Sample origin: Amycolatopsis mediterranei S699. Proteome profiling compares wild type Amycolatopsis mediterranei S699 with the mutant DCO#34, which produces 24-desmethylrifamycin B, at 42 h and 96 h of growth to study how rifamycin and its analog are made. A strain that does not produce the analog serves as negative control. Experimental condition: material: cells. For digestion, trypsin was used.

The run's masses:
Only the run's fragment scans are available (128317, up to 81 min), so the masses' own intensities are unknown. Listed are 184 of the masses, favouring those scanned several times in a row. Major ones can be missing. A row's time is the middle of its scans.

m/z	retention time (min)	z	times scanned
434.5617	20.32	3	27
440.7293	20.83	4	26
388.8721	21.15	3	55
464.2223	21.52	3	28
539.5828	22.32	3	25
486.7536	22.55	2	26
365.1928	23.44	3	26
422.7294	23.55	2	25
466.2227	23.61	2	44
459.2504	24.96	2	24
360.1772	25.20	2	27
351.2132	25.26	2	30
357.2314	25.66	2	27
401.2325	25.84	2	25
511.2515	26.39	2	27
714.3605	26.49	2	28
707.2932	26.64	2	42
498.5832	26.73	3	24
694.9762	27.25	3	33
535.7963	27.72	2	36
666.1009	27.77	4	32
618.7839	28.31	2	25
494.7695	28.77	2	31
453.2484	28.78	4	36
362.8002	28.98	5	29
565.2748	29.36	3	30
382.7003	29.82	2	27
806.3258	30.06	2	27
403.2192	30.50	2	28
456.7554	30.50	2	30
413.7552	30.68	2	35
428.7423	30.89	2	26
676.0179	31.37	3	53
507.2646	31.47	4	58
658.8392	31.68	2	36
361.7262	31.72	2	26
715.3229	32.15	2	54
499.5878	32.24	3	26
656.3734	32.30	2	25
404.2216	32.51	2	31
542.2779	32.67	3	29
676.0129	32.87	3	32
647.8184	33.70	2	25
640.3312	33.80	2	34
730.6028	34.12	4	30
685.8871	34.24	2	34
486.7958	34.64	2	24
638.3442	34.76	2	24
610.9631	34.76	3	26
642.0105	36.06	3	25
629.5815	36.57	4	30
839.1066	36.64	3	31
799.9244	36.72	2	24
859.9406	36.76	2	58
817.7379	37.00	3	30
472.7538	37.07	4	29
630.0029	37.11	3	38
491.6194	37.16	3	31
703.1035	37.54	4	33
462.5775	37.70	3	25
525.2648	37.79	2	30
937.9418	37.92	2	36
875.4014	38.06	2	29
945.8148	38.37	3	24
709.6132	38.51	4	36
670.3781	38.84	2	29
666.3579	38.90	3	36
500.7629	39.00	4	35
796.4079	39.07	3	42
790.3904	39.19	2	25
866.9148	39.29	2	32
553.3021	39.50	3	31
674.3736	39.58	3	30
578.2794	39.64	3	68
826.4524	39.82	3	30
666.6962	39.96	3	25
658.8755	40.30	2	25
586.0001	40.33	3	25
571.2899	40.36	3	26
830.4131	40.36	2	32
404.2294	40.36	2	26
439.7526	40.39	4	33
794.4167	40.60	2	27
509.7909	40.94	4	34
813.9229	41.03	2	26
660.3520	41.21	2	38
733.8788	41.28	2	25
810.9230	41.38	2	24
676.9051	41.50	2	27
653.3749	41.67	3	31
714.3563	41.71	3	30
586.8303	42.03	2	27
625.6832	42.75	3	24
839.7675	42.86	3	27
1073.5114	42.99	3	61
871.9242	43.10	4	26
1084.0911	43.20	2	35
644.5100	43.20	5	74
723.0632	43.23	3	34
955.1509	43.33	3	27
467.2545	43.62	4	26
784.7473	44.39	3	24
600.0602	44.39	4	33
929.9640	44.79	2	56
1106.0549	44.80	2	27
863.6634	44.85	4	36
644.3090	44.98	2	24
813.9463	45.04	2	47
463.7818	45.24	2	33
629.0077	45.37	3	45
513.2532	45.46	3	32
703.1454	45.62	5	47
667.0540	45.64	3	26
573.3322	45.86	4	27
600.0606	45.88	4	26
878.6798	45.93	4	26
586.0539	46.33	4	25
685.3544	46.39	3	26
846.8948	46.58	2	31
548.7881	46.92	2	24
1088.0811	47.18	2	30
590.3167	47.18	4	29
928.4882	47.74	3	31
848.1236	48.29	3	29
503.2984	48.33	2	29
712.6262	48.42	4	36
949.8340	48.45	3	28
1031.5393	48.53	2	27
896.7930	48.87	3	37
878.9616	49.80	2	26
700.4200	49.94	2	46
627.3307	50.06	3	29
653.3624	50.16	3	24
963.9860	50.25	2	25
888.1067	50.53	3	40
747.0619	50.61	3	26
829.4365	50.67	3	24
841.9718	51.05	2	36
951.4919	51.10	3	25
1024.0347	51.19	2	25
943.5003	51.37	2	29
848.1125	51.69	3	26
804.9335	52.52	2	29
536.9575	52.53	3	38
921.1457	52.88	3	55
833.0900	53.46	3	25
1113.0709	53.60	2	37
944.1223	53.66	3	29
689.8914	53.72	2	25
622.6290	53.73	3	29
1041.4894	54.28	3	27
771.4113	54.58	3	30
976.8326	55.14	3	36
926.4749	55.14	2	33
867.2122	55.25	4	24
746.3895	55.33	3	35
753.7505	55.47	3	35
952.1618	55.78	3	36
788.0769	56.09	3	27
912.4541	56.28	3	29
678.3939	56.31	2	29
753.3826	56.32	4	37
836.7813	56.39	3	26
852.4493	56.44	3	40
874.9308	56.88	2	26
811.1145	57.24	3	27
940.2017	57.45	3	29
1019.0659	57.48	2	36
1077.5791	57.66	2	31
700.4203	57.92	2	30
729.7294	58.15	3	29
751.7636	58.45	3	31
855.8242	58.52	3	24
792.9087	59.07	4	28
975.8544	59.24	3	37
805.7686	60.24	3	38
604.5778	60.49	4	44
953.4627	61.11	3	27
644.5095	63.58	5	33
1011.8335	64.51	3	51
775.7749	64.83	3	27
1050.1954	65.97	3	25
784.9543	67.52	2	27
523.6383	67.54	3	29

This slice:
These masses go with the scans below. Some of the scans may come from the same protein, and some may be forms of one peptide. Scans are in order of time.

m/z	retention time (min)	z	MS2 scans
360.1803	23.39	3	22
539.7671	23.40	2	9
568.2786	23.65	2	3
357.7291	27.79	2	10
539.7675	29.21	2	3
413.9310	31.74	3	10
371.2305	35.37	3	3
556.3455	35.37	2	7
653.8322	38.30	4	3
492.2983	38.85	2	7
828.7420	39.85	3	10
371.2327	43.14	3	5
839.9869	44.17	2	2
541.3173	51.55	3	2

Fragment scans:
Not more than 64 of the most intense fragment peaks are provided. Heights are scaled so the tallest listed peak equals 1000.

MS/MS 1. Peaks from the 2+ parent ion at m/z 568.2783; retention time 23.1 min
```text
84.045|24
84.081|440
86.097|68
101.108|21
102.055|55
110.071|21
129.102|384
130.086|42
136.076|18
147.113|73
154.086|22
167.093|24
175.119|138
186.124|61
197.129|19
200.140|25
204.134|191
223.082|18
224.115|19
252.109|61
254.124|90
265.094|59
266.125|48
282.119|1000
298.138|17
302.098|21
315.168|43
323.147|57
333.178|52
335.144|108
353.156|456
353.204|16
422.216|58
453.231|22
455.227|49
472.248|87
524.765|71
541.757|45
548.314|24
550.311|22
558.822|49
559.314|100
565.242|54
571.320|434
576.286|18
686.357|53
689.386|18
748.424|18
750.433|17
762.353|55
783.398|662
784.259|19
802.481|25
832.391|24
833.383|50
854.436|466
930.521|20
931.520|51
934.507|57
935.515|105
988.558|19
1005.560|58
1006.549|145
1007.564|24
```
Assignment: SH(+57.02)APDVPAER
Match confidence: moderate, 75%
Other contenders: anything else [very weak, 25%]
From: Malate dehydrogenase (mdh, A0A9R0NYX6), if the peptide is right
Peak labels: 175.12 [y1 +R], 472.25 [y4 +PAE], 571.32 [y5 +V], 783.40 [y7 +PD], 854.44 [y8 +A], 524.77 [y9++ +H(+57.02)], 282.12 [b2 +SH(+57.02)], 353.16 [b3 +A], 565.24 [b5 +PD], 832.39 [b8 +VPA], 455.23 [y4-NH3], 335.14 [b3-H2O], 254.12 [a2], 197.13 [int(VP)], 266.13 [int(H(+57.02)A)], 298.14 [int(PAE)], 84.05 [imm(E-H2O)], 102.06 [imm(E)], 110.07 [imm(H)]

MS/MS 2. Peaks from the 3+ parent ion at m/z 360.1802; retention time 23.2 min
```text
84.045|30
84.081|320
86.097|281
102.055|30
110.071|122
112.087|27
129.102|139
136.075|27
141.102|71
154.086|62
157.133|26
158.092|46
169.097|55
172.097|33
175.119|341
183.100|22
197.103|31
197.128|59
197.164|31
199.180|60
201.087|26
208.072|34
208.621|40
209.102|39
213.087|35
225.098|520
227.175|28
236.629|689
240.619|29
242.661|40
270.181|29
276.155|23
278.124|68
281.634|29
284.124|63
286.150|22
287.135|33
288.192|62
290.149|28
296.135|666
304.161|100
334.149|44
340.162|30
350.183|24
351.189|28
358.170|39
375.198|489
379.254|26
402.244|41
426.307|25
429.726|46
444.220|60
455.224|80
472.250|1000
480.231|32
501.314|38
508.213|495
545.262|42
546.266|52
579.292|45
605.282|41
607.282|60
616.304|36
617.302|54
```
Assignment: SHAPDVPAER
Match confidence: very strong, 99%
From: Malate dehydrogenase (mdh, A0A9R0NYX6)
Peak labels: 175.12 [y1 +R], 304.16 [y2 +E], 375.20 [y3 +A], 472.25 [y4 +P], 236.63 [y4++], 225.10 [b2 +SH], 296.14 [b3 +A], 508.21 [b5 +PD], 607.28 [b6 +V], 158.09 [y1-NH3], 286.15 [y2-H2O], 287.14 [y2-NH3], 358.17 [y3-NH3], 455.22 [y4-NH3], 278.12 [b3-H2O], 197.10 [a2], 141.10 [int(AP-CO)], 169.10 [int(AP)], 197.13 [int(VP)], 201.09 [int(AE)], 209.10 [int(HA)], 213.09 [int(PD)], 284.12 [int(APD)], 84.05 [imm(E-H2O)], 102.06 [imm(E)], 110.07 [imm(H)], 112.09 [imm(R-NH3)]

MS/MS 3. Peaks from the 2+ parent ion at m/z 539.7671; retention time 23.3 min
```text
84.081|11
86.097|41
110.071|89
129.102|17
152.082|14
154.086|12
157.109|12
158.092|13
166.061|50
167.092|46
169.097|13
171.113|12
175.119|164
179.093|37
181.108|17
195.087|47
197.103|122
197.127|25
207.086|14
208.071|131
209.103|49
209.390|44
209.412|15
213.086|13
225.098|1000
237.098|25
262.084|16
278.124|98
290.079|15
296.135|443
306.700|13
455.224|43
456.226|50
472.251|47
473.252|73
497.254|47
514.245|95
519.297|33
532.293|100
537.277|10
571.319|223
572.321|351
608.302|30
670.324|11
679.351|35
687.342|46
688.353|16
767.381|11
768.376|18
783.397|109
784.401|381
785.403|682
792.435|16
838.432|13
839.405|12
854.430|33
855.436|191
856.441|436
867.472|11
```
The same neutral mass as scan 2, in a different charge state and at about the same time. Recurring here: scan 2's b2, b3, y1 and y4.
Assignment: SHAPDVPAER
Match confidence: very strong, 99%
From: Malate dehydrogenase (mdh, A0A9R0NYX6)
Peak labels: 175.12 [y1 +R], 472.25 [y4 +PAE], 571.32 [y5 +V], 783.40 [y7 +PD], 854.43 [y8 +A], 225.10 [b2 +SH], 296.14 [b3 +A], 157.11 [y1-H2O], 158.09 [y1-NH3], 455.22 [y4-NH3], 207.09 [b2-H2O], 278.12 [b3-H2O], 197.10 [a2], 169.10 [int(AP)], 181.11 [int(HA-CO)], 197.13 [int(VP)], 209.10 [int(HA)], 213.09 [int(PD)], 110.07 [imm(H)]

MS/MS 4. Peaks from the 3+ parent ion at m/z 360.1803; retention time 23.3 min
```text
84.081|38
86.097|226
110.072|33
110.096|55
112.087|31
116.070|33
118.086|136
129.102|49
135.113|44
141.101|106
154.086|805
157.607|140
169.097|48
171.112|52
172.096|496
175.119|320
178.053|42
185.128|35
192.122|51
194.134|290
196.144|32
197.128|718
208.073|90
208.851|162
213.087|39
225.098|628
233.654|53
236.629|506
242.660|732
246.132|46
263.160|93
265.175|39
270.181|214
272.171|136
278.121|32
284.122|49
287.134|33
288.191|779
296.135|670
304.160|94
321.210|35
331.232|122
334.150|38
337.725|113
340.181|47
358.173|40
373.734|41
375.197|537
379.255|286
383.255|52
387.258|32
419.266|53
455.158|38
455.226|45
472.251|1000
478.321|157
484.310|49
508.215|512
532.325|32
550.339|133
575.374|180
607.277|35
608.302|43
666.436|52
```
Same precursor as scan 2 and at about the same time. Recurring here: scan 2's b3, b5, b6, y1, y2, y3, y4 and y4++.
Assignment: SHAPDVPAER
Match confidence: very strong, 99%
From: Malate dehydrogenase (mdh, A0A9R0NYX6)
Peak labels: 175.12 [y1 +R], 304.16 [y2 +E], 375.20 [y3 +A], 472.25 [y4 +P], 236.63 [y4++], 225.10 [b2 +SH], 296.14 [b3 +A], 508.22 [b5 +PD], 607.28 [b6 +V], 287.13 [y2-NH3], 358.17 [y3-NH3], 455.23 [y4-NH3], 278.12 [b3-H2O], 284.12 [int(APD)], 110.07 [imm(H)], 112.09 [imm(R-NH3)]

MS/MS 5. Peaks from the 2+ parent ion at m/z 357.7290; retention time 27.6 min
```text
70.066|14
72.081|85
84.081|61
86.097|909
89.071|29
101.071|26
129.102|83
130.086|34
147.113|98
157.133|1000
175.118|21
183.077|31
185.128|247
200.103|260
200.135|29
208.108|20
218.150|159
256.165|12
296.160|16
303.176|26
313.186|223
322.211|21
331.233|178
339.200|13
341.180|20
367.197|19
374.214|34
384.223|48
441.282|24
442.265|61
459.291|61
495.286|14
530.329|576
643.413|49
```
Assignment: ALAQLAK
Match confidence: very strong, 99%
From: Malate dehydrogenase (mdh, A0A9R0NYX6)
Peak labels: 147.11 [y1 +K], 218.15 [y2 +A], 331.23 [y3 +L], 459.29 [y4 +Q], 530.33 [y5 +A], 643.41 [y6 +L], 322.21 [y6++], 185.13 [b2 +AL], 256.17 [b3 +A], 384.22 [b4 +Q], 129.10 [y1-H2O], 130.09 [y1-NH3], 441.28 [y4-H2O], 442.27 [y4-NH3], 367.20 [b4-NH3], 157.13 [a2], 200.10 [int(AQ)], 313.19 [int(LAQ)], 84.08 [imm(K-NH3)], 86.10 [imm(L/I)], 101.07 [imm(Q)]

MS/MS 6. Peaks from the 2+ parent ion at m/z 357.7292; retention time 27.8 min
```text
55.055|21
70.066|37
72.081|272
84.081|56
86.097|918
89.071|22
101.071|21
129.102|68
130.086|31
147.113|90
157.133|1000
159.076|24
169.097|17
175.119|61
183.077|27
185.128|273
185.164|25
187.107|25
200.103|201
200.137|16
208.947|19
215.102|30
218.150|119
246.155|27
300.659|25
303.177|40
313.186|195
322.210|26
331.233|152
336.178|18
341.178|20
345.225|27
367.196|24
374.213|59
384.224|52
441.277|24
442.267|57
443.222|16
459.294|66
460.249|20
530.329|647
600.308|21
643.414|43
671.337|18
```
The same precursor as scan 5 and at about the same time. The peaks in common include scan 5's b4, y1, y2, y3, y4, y5, y6 and y6++.
Assignment: ALAQLAK
Match confidence: very strong, 99%
From: Malate dehydrogenase (mdh, A0A9R0NYX6)
Peak labels: 147.11 [y1 +K], 218.15 [y2 +A], 331.23 [y3 +L], 459.29 [y4 +Q], 530.33 [y5 +A], 643.41 [y6 +L], 322.21 [y6++], 185.13 [b2 +AL], 384.22 [b4 +AQ], 129.10 [y1-H2O], 130.09 [y1-NH3], 200.14 [y2-H2O], 442.27 [y4-NH3], 367.20 [b4-NH3], 157.13 [a2], 200.10 [int(AQ)], 313.19 [int(LAQ)], 84.08 [imm(K-NH3)], 86.10 [imm(L/I)], 101.07 [imm(Q)]

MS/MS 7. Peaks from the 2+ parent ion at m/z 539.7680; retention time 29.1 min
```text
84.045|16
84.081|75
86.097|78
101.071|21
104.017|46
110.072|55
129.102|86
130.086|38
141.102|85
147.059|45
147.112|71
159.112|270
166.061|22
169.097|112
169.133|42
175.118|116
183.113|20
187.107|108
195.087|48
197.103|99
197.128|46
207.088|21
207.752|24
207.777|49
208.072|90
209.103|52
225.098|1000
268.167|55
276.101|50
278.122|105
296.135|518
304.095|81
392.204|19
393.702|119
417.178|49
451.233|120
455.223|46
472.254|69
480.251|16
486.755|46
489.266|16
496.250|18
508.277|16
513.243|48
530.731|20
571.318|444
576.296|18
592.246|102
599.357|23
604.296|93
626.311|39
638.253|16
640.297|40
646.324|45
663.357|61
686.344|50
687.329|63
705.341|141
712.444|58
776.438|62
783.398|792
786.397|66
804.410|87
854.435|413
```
Same precursor as scan 3, but 6 min later. Shared peaks include scan 3's b2, b3, y1, y4, y5, y7 and y8.
Assignment: SHAPDVPAER
Match confidence: very strong, 99%
From: Malate dehydrogenase (mdh, A0A9R0NYX6)
Peak labels: 175.12 [y1 +R], 472.25 [y4 +PAE], 571.32 [y5 +V], 686.34 [y6 +D], 783.40 [y7 +P], 392.20 [y7++], 854.44 [y8 +A], 496.25 [y9++ +H], 225.10 [b2 +SH], 296.14 [b3 +A], 455.22 [y4-NH3], 207.09 [b2-H2O], 278.12 [b3-H2O], 197.10 [a2], 141.10 [int(AP-CO)], 169.10 [int(AP)], 169.13 [int(VP-CO)], 197.13 [int(VP)], 209.10 [int(HA)], 268.17 [int(VPA)], 84.05 [imm(E-H2O)], 110.07 [imm(H)]

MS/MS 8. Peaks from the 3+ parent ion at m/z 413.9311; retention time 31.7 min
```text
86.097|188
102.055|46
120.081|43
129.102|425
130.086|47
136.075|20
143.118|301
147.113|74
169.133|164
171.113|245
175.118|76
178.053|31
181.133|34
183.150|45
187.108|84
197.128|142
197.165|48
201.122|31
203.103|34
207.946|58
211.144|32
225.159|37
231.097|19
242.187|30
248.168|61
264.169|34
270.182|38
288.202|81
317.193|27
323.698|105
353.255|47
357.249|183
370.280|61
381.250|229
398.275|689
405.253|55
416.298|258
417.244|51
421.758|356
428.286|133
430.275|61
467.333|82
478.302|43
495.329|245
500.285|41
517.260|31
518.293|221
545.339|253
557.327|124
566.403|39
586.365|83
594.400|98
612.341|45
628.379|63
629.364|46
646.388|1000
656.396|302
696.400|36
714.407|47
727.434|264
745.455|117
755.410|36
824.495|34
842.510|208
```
Assignment: KLGVPVTELRK
Match confidence: very strong, 99%
From: Malate dehydrogenase (mdh, A0A9R0NYX6)
Peak labels: 147.11 [y1 +K], 416.30 [y3 +LR], 545.34 [y4 +E], 646.39 [y5 +T], 323.70 [y5++], 745.46 [y6 +V], 842.51 [y7 +P], 421.76 [y7++], 242.19 [b2 +KL], 398.28 [b4 +GV], 495.33 [b5 +P], 248.17 [b5++], 594.40 [b6 +V], 129.10 [y1-H2O], 130.09 [y1-NH3], 264.17 [y4-H2O++], 628.38 [y5-H2O], 629.36 [y5-NH3], 225.16 [b2-NH3], 381.25 [b4-NH3], 478.30 [b5-NH3], 370.28 [a4], 467.33 [a5], 566.40 [a6], 169.13 [int(VP-CO)], 197.13 [int(VP)], 201.12 [int(VT)], 203.10 [int(TE-CO)], 231.10 [int(TE)], 500.29 [int(TELR)], 696.40 [int(PVTELR)], 86.10 [imm(L/I)], 102.06 [imm(E)]
Probably mixed in: VAVEAPLK [z=2] - 171.11 [b2], 270.18 [b3], 357.25 [y3], 428.29 [y4], 557.33 [y5], 656.40 [y6], 727.43 [y7]

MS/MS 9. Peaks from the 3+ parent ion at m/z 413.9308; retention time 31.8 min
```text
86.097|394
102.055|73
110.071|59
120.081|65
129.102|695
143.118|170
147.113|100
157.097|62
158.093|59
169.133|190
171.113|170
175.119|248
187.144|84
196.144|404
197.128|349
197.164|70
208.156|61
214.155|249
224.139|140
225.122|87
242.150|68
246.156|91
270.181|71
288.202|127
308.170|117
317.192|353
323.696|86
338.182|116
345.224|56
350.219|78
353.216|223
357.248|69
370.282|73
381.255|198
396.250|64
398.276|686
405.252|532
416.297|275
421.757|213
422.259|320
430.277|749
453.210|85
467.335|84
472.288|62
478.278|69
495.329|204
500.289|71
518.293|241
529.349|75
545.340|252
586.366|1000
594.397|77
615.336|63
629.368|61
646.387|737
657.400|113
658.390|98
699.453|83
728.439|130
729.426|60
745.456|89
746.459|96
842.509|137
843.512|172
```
Same precursor as scan 8 and at about the same time. Shared peaks include scan 8's y1, y3, y4, y5, y5++, y6, y7 and y7++.
Assignment: KLGVPVTELRK
Match confidence: very strong, 99%
From: Malate dehydrogenase (mdh, A0A9R0NYX6)
Peak labels: 147.11 [y1 +K], 416.30 [y3 +LR], 545.34 [y4 +E], 646.39 [y5 +T], 323.70 [y5++], 745.46 [y6 +V], 842.51 [y7 +P], 421.76 [y7++], 398.28 [b4], 495.33 [b5 +P], 594.40 [b6 +V], 129.10 [y1-H2O], 370.28 [a4], 467.34 [a5], 270.18 [int(LGV)], 353.22 [int(GVPV)], 86.10 [imm(L/I)], 102.06 [imm(E)]

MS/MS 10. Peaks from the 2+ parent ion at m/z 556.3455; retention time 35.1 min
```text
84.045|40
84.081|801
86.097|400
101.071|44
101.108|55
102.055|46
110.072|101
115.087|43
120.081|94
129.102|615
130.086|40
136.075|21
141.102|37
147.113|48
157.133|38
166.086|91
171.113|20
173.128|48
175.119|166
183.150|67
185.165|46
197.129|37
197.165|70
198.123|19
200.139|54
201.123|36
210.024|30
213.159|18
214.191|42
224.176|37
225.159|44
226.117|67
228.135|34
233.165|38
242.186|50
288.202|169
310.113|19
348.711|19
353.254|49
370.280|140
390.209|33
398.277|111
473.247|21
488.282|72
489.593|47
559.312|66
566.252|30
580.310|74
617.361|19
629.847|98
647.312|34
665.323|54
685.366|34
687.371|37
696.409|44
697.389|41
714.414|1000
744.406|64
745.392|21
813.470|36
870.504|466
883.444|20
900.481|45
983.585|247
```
Against scan 9, the neutral mass is about 128.09 Da lighter. Shared peaks include that scan's b4. Moved by the same mass: scan 9's y3 to 288.20 (y2 here), y6 to 617.36 (y5 here), y7 to 714.41 (y6 here).
Assignment: KLGVPVTELR
Match confidence: very strong, 99%
From: Malate dehydrogenase (mdh, A0A9R0NYX6)
Peak labels: 175.12 [y1 +R], 288.20 [y2 +L], 617.36 [y5 +VTE], 714.41 [y6 +P], 870.50 [y8 +GV], 983.59 [y9 +L], 242.19 [b2 +KL], 398.28 [b4 +GV], 696.41 [y6-H2O], 697.39 [y6-NH3], 224.18 [b2-H2O], 225.16 [b2-NH3], 101.11 [a1], 214.19 [a2], 370.28 [a4], 171.11 [int(LG)], 173.13 [int(VT-CO)], 197.13 [int(VP)], 201.12 [int(VT)], 84.05 [imm(E-H2O)], 84.08 [imm(K-NH3)], 86.10 [imm(L/I)], 102.06 [imm(E)]

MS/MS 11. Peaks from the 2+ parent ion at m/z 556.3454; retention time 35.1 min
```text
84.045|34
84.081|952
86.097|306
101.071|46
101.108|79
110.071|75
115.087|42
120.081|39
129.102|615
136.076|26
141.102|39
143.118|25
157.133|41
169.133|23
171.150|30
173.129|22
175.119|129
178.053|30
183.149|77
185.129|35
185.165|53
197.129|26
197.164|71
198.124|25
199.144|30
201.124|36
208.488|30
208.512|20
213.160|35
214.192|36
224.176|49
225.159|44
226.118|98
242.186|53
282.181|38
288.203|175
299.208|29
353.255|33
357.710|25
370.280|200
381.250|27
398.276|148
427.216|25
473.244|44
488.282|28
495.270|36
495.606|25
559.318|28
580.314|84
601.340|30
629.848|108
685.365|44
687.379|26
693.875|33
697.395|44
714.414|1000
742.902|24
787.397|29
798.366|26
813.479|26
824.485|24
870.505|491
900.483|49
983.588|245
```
Same precursor as scan 10 and at about the same time. Shared peaks include scan 10's b2, b4, y1, y2, y6, y8 and y9.
Assignment: KLGVPVTELR
Match confidence: very strong, 99%
From: Malate dehydrogenase (mdh, A0A9R0NYX6)
Peak labels: 175.12 [y1 +R], 288.20 [y2 +L], 714.41 [y6], 357.71 [y6++], 813.48 [y7 +V], 870.51 [y8 +G], 983.59 [y9 +L], 242.19 [b2 +KL], 299.21 [b3 +G], 398.28 [b4 +V], 824.49 [b8], 224.18 [b2-H2O], 225.16 [b2-NH3], 282.18 [b3-NH3], 381.25 [b4-NH3], 101.11 [a1], 214.19 [a2], 370.28 [a4], 169.13 [int(VP-CO)], 173.13 [int(VT-CO)], 197.13 [int(VP)], 201.12 [int(VT)], 427.22 [int(PVTE)], 84.05 [imm(E-H2O)], 84.08 [imm(K-NH3)], 86.10 [imm(L/I)]

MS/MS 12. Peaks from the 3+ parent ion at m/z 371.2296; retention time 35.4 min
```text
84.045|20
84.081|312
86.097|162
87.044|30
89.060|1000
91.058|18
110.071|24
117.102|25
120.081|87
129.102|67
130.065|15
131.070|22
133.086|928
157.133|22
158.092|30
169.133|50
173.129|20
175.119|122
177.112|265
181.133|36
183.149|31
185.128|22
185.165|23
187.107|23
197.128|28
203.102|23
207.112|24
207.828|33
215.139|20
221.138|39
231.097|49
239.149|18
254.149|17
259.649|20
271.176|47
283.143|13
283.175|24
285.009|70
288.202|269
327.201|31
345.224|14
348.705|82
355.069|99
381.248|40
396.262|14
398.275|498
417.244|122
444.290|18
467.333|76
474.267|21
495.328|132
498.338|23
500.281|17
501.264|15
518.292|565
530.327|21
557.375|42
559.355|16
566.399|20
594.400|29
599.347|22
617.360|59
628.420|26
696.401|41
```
The same neutral mass as scan 11, in a different charge state and at about the same time. Shared peaks include that scan's b4, y1 and y2.
Assignment: KLGVPVTELR
Match confidence: strong, 90%
From: Malate dehydrogenase (mdh, A0A9R0NYX6)
Peak labels: 175.12 [y1 +R], 288.20 [y2 +L], 417.24 [y3 +E], 518.29 [y4 +T], 259.65 [y4++], 617.36 [y5 +V], 398.28 [b4], 495.33 [b5 +P], 594.40 [b6 +V], 158.09 [y1-NH3], 271.18 [y2-NH3], 500.28 [y4-H2O], 501.26 [y4-NH3], 599.35 [y5-H2O], 696.40 [y6-H2O], 348.71 [y6-H2O++], 381.25 [b4-NH3], 467.33 [a5], 566.40 [a6], 254.15 [int(GVP)], 84.05 [imm(E-H2O)], 84.08 [imm(K-NH3)], 86.10 [imm(L/I)]

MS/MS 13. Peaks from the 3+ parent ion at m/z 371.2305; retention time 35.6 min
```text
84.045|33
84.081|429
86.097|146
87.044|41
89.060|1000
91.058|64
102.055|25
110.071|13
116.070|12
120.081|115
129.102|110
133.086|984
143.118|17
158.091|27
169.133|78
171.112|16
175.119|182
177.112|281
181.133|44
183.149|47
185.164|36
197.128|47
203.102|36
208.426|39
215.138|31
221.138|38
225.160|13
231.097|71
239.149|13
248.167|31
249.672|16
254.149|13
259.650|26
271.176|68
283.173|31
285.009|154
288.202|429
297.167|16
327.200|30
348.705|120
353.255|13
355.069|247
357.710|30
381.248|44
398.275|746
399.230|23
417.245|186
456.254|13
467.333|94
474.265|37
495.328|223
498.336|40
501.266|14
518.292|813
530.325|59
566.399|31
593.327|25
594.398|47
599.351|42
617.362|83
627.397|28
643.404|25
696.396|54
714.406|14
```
Same precursor as scan 12 and at about the same time. Shared peaks include that scan's b5, b6, y1, y2, y3, y4, y4++ and y5.
Assignment: KLGVPVTELR
Match confidence: strong, 90%
From: Malate dehydrogenase (mdh, A0A9R0NYX6)
Peak labels: 175.12 [y1 +R], 288.20 [y2 +L], 417.25 [y3 +E], 518.29 [y4 +T], 259.65 [y4++], 617.36 [y5 +V], 714.41 [y6 +P], 357.71 [y6++], 398.28 [b4], 495.33 [b5 +P], 248.17 [b5++], 594.40 [b6 +V], 158.09 [y1-NH3], 271.18 [y2-NH3], 399.23 [y3-H2O], 501.27 [y4-NH3], 599.35 [y5-H2O], 696.40 [y6-H2O], 348.71 [y6-H2O++], 225.16 [b2-NH3], 381.25 [b4-NH3], 467.33 [a5], 566.40 [a6], 143.12 [int(LG-CO)], 169.13 [int(VP-CO)], 171.11 [int(LG)], 197.13 [int(VP)], 203.10 [int(TE-CO)], 231.10 [int(TE)], 254.15 [int(GVP)], 84.05 [imm(E-H2O)], 84.08 [imm(K-NH3)], 86.10 [imm(L/I)], 102.06 [imm(E)]

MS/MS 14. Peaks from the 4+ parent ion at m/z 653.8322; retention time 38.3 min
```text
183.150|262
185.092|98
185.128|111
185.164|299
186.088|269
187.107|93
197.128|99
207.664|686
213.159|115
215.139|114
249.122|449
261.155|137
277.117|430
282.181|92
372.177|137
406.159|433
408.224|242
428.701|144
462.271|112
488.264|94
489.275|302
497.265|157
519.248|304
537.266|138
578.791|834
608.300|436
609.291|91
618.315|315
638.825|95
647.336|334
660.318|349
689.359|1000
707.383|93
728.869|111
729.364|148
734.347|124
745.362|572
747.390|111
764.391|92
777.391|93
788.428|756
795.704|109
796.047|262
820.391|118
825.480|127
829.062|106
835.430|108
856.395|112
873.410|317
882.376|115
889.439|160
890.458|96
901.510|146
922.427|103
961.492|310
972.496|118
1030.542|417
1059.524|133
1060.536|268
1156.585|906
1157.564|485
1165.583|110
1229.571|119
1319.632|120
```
Assignment: KVAIWGNHSATQYPSVQHAEFGGK
Match confidence: very strong, 99%
From: Malate dehydrogenase (mdh, A0A9R0NYX6)
Peak labels: 261.16 [y3 +GGK], 408.22 [y4 +F], 537.27 [y5 +E], 608.30 [y6 +A], 745.36 [y7 +H], 249.12 [y7+++], 873.41 [y8 +Q], 972.50 [y9 +V], 1059.52 [y10 +S], 1156.59 [y11 +P], 578.79 [y11++], 1319.63 [y12 +Y], 660.32 [y12++], 922.43 [y17++], 734.35 [y20+++ +WGN], 1157.56 [y21++ +I], 795.70 [y22+++ +A], 497.27 [b9++], 647.34 [b12++ +ATQ], 728.87 [b13++ +Y], 777.39 [b14++ +P], 187.11 [y2-NH3], 519.25 [y5-H2O], 856.40 [y8-NH3], 428.70 [y8-NH3++], 282.18 [b3-NH3], 488.26 [b9-H2O++], 638.83 [b12-NH3++], 185.09 [int(PS)], 185.13 [int(AI)], 277.12 [int(EF)], 729.36 [b13++ isotope]

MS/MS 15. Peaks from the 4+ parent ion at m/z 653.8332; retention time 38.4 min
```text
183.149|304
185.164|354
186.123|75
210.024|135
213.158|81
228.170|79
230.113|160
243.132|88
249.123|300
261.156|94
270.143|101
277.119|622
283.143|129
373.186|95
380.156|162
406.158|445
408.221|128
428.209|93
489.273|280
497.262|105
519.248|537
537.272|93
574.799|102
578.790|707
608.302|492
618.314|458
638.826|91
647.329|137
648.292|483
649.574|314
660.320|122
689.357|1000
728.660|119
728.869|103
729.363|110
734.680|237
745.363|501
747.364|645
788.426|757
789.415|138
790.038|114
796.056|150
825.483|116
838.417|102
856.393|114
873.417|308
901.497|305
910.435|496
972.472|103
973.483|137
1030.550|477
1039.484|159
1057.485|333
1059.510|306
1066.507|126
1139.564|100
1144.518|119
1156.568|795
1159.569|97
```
The same precursor as scan 14 and at about the same time. Shared peaks include scan 14's y6, y7, y7+++, y8, y10, y11, y11++ and y12++.
Assignment: KVAIWGNHSATQYPSVQHAEFGGK
Match confidence: very strong, 99%
From: Malate dehydrogenase (mdh, A0A9R0NYX6)
Peak labels: 261.16 [y3 +GGK], 408.22 [y4 +F], 537.27 [y5 +E], 608.30 [y6 +A], 745.36 [y7 +H], 373.19 [y7++], 249.12 [y7+++], 873.42 [y8 +Q], 972.47 [y9 +V], 1059.51 [y10 +S], 1156.57 [y11 +P], 578.79 [y11++], 660.32 [y12++ +Y], 228.17 [b2 +KV], 497.26 [b9++], 647.33 [b12++ +ATQ], 728.87 [b13++ +Y], 186.12 [y2-H2O], 519.25 [y5-H2O], 856.39 [y8-NH3], 428.21 [y8-H2O++], 1139.56 [y11-NH3], 574.80 [b11-NH3++], 638.83 [b12-NH3++], 649.57 [precursor-NH3++++]

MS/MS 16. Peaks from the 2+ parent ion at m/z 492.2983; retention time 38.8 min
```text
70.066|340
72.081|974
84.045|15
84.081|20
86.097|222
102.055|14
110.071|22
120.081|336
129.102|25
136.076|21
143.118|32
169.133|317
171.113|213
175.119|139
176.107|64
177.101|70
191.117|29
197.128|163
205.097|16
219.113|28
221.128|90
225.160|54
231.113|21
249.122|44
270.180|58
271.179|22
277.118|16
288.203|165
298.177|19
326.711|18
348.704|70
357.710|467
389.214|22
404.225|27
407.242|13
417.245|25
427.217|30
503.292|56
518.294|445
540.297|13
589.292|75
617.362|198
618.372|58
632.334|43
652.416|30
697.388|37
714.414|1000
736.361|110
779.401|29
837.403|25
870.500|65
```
Against scan 12, this peptide measures about 128.08 Da lighter. Shared peaks include that scan's y1, y2, y3, y4 and y5.
Assignment: LGVPVTELR
Match confidence: very strong, 99%
From: Malate dehydrogenase (mdh, A0A9R0NYX6)
Peak labels: 175.12 [y1 +R], 288.20 [y2 +L], 417.25 [y3 +E], 518.29 [y4 +T], 617.36 [y5 +V], 714.41 [y6 +P], 357.71 [y6++], 407.24 [y7++ +V], 870.50 [y8 +G], 171.11 [b2 +LG], 270.18 [b3 +V], 271.18 [y2-NH3], 697.39 [y6-NH3], 348.70 [y6-H2O++], 143.12 [a2], 169.13 [int(VP-CO)], 197.13 [int(VP)], 298.18 [int(PVT)], 427.22 [int(PVTE)], 70.07 [imm(P)], 72.08 [imm(V)], 84.05 [imm(E-H2O)], 86.10 [imm(L/I)], 102.06 [imm(E)]

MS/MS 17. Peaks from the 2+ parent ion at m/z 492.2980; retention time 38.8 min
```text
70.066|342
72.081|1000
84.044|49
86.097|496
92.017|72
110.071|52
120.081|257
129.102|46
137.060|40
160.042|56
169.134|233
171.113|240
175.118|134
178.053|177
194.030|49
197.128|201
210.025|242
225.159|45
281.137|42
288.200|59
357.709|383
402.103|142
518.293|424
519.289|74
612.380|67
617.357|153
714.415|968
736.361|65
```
Same precursor as scan 16 and at about the same time. Shared peaks include that scan's b2, y1, y2, y4, y5, y6 and y6++.
Assignment: LGVPVTELR
Match confidence: very strong, 99%
From: Malate dehydrogenase (mdh, A0A9R0NYX6)
Peak labels: 175.12 [y1 +R], 288.20 [y2 +L], 518.29 [y4 +TE], 617.36 [y5 +V], 714.42 [y6 +P], 357.71 [y6++], 171.11 [b2 +LG], 169.13 [int(VP-CO)], 197.13 [int(VP)], 70.07 [imm(P)], 72.08 [imm(V)], 84.04 [imm(E-H2O)], 86.10 [imm(L/I)]

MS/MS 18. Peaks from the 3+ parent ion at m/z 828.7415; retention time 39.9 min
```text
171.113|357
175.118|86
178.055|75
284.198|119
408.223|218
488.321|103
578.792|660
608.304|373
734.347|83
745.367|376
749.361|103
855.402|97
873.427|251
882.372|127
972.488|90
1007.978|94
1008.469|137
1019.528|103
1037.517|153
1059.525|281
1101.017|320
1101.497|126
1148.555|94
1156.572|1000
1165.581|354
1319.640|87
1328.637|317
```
Compared with scan 14, this peptide measures about 128.10 Da lighter. Shared peaks include scan 14's y7, y8, y9, y10, y11, y11++, y12 and y20+++.
Assignment: VAIWGNHSATQYPSVQHAEFGGK
Match confidence: very strong, 99%
From: Malate dehydrogenase (mdh, A0A9R0NYX6)
Peak labels: 408.22 [y4], 608.30 [y6 +AE], 745.37 [y7 +H], 873.43 [y8 +Q], 972.49 [y9 +V], 1059.53 [y10 +S], 1156.57 [y11 +P], 578.79 [y11++], 1319.64 [y12 +Y], 1007.98 [y19++], 1101.02 [y20++ +W], 734.35 [y20+++], 171.11 [b2 +VA], 284.20 [b3 +I], 1037.52 [b10], 1165.58 [b11 +Q], 1328.64 [b12 +Y], 855.40 [y8-H2O], 1148.56 [b11-NH3]

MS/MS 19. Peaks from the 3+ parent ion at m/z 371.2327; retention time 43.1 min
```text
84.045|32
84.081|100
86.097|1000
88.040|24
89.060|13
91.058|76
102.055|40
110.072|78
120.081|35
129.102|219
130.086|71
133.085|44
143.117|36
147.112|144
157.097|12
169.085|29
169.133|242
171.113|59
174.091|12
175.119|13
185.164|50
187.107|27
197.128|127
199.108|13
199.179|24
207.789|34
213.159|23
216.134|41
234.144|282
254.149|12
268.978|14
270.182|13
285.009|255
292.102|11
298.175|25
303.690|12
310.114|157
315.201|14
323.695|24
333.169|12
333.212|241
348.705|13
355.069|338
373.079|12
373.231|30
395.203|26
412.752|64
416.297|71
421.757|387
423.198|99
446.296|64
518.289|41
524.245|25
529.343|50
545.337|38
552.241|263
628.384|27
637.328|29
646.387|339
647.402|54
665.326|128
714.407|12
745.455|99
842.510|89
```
Compared with scan 16, this peptide measures about 128.09 Da heavier. The peaks in common include scan 16's b2 and b3. Moved by the same mass: scan 16's y2 to 416.30 (y3 here), y3 to 545.34 (y4 here), y4 to 646.39 (y5 here), y5 to 745.46 (y6 here), y6 to 842.51 (y7 here).
Assignment: LGVPVTELRK
Match confidence: very strong, 99%
From: Malate dehydrogenase (mdh, A0A9R0NYX6)
Peak labels: 147.11 [y1 +K], 416.30 [y3 +LR], 545.34 [y4 +E], 646.39 [y5 +T], 323.70 [y5++], 745.46 [y6 +V], 373.23 [y6++], 842.51 [y7 +P], 421.76 [y7++], 171.11 [b2 +LG], 270.18 [b3 +V], 129.10 [y1-H2O], 130.09 [y1-NH3], 412.75 [y7-H2O++], 143.12 [a2], 157.10 [int(GV)], 169.13 [int(VP-CO)], 197.13 [int(VP)], 254.15 [int(GVP)], 298.18 [int(PVT)], 84.05 [imm(E-H2O)], 84.08 [imm(K-NH3)], 86.10 [imm(L/I)], 102.06 [imm(E)]
Probably mixed in: DGHIELIVSK [z=3] - 234.14 [y2], 310.11 [b3], 333.21 [y3], 423.20 [b4], 446.30 [y4], 552.24 [b5], 665.33 [b6]

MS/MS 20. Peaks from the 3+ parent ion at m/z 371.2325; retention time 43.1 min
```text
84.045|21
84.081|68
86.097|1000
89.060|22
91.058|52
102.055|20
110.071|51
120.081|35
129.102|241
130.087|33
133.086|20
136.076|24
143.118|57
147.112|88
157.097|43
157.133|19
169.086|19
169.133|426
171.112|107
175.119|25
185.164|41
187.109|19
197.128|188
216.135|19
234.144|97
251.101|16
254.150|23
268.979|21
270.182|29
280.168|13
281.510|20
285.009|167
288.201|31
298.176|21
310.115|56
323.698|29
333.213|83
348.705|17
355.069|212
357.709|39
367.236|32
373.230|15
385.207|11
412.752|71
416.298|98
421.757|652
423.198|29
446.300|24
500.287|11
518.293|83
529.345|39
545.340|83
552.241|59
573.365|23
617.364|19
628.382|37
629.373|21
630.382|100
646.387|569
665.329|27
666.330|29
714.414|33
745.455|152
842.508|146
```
Same precursor as scan 19 and at about the same time. Recurring here: scan 19's y3, y4, y5, y5++, y6, y6++, y7 and y7++.
Assignment: LGVPVTELRK
Match confidence: very strong, 99%
From: Malate dehydrogenase (mdh, A0A9R0NYX6)
Peak labels: 147.11 [y1 +K], 416.30 [y3 +LR], 545.34 [y4 +E], 646.39 [y5 +T], 323.70 [y5++], 745.46 [y6 +V], 373.23 [y6++], 842.51 [y7 +P], 421.76 [y7++], 281.51 [y7+++], 171.11 [b2 +LG], 270.18 [b3 +V], 367.24 [b4 +P], 129.10 [y1-H2O], 130.09 [y1-NH3], 628.38 [y5-H2O], 412.75 [y7-H2O++], 143.12 [a2], 157.10 [int(GV)], 169.13 [int(VP-CO)], 197.13 [int(VP)], 254.15 [int(GVP)], 298.18 [int(PVT)], 84.05 [imm(E-H2O)], 84.08 [imm(K-NH3)], 86.10 [imm(L/I)], 102.06 [imm(E)]
Probably mixed in: DGHIELIVSK [z=3] - 234.14 [y2], 310.12 [b3], 333.21 [y3], 423.20 [b4], 446.30 [y4], 552.24 [b5], 665.33 [b6]

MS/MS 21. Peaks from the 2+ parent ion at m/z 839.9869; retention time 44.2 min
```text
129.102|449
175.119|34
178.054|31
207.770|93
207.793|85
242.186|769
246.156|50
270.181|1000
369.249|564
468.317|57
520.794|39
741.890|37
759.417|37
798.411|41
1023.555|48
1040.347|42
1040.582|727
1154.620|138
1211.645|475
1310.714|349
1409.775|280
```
Assignment: (+57.02)-VLVVGNPANTNALIAR
Match confidence: very weak, 35%
Other contenders: anything else [moderate, 65%]
From: Malate dehydrogenase (mdh, A0A9R0NYX6), if the peptide is right
Peak labels: 175.12 [y1 +R], 246.16 [y2 +A], 1040.58 [y10], 520.79 [y10++], 1154.62 [y11 +N], 1211.65 [y12 +G], 1310.71 [y13 +V], 1409.78 [y14 +V], 270.18 [b2 +(+57.02)-VL], 369.25 [b3 +V], 468.32 [b4 +V], 1023.56 [y10-NH3], 129.10 [a1], 242.19 [a2]

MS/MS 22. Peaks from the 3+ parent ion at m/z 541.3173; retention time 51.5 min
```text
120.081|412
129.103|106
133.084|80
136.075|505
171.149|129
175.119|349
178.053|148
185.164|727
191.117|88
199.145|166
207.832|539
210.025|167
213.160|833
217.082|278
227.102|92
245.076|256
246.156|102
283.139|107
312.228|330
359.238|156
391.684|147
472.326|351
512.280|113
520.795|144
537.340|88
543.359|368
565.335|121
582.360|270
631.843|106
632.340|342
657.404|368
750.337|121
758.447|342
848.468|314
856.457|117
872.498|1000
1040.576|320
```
Assignment: VLVVGNPANTNALIAR
Match confidence: very strong, 99%
From: Malate dehydrogenase (mdh, A0A9R0NYX6)
Peak labels: 175.12 [y1 +R], 246.16 [y2 +A], 359.24 [y3 +I], 472.33 [y4 +L], 543.36 [y5 +A], 657.40 [y6 +N], 758.45 [y7 +T], 872.50 [y8 +N], 1040.58 [y10 +PA], 520.80 [y10++], 213.16 [b2 +VL], 312.23 [b3 +V], 582.36 [b6 +VGN], 512.28 [y10-NH3++], 565.34 [b6-NH3], 185.16 [a2], 171.15 [int(VV-CO)], 199.15 [int(VV)], 283.14 [int(NPA)]

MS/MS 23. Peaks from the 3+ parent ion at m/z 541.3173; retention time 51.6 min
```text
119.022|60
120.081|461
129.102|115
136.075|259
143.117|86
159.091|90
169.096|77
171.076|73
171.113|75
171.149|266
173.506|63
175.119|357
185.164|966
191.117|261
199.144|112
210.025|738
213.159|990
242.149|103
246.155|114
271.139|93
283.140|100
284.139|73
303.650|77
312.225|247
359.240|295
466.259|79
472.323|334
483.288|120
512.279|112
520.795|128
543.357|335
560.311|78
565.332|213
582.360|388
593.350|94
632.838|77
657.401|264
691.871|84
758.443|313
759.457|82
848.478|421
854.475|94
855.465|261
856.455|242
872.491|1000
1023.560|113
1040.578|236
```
Same precursor as scan 22 and at about the same time. Recurring here: scan 22's y3, y4, y5, y6, y7, y8, y10 and y10++.
Assignment: VLVVGNPANTNALIAR
Match confidence: very strong, 99%
From: Malate dehydrogenase (mdh, A0A9R0NYX6)
Peak labels: 175.12 [y1 +R], 246.16 [y2 +A], 359.24 [y3 +I], 472.32 [y4 +L], 543.36 [y5 +A], 657.40 [y6 +N], 758.44 [y7 +T], 872.49 [y8 +N], 1040.58 [y10 +PA], 520.80 [y10++], 213.16 [b2 +VL], 312.23 [b3 +V], 582.36 [b6 +VGN], 854.48 [y8-H2O], 855.47 [y8-NH3], 1023.56 [y10-NH3], 512.28 [y10-NH3++], 565.33 [b6-NH3], 185.16 [a2], 169.10 [int(PA)], 171.15 [int(VV-CO)], 199.14 [int(VV)], 271.14 [int(VGN)], 283.14 [int(NPA)]

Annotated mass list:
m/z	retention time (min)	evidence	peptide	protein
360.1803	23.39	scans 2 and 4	SHAPDVPAER	mdh
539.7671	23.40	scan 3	SHAPDVPAER	mdh
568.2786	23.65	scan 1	SH(+57.02)APDVPAER (uncertain)	mdh, if the peptide is right
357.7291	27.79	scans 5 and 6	ALAQLAK	mdh
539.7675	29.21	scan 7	SHAPDVPAER	mdh
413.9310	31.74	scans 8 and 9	KLGVPVTELRK	mdh
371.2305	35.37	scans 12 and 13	KLGVPVTELR	mdh
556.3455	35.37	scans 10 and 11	KLGVPVTELR	mdh
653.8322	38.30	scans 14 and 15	KVAIWGNHSATQYPSVQHAEFGGK	mdh
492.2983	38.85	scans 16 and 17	LGVPVTELR	mdh
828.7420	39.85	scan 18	VAIWGNHSATQYPSVQHAEFGGK	mdh
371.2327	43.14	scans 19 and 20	LGVPVTELRK	mdh
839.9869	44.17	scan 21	(+57.02)-VLVVGNPANTNALIAR (only a guess)	mdh, if the peptide is right
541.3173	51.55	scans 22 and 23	VLVVGNPANTNALIAR	mdh

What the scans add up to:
- Scans 2, 3, 4, 5, 6, 7, 8, 9, 10, 11, 12, 13, 14, 15, 16, 17, 18, 19, 20, 22 and 23: 9 peptides of Malate dehydrogenase (mdh, A0A9R0NYX6). These scans cover residues 127-152 and 164-204 of its 328 residues. Scans 1 and 21 may belong here too.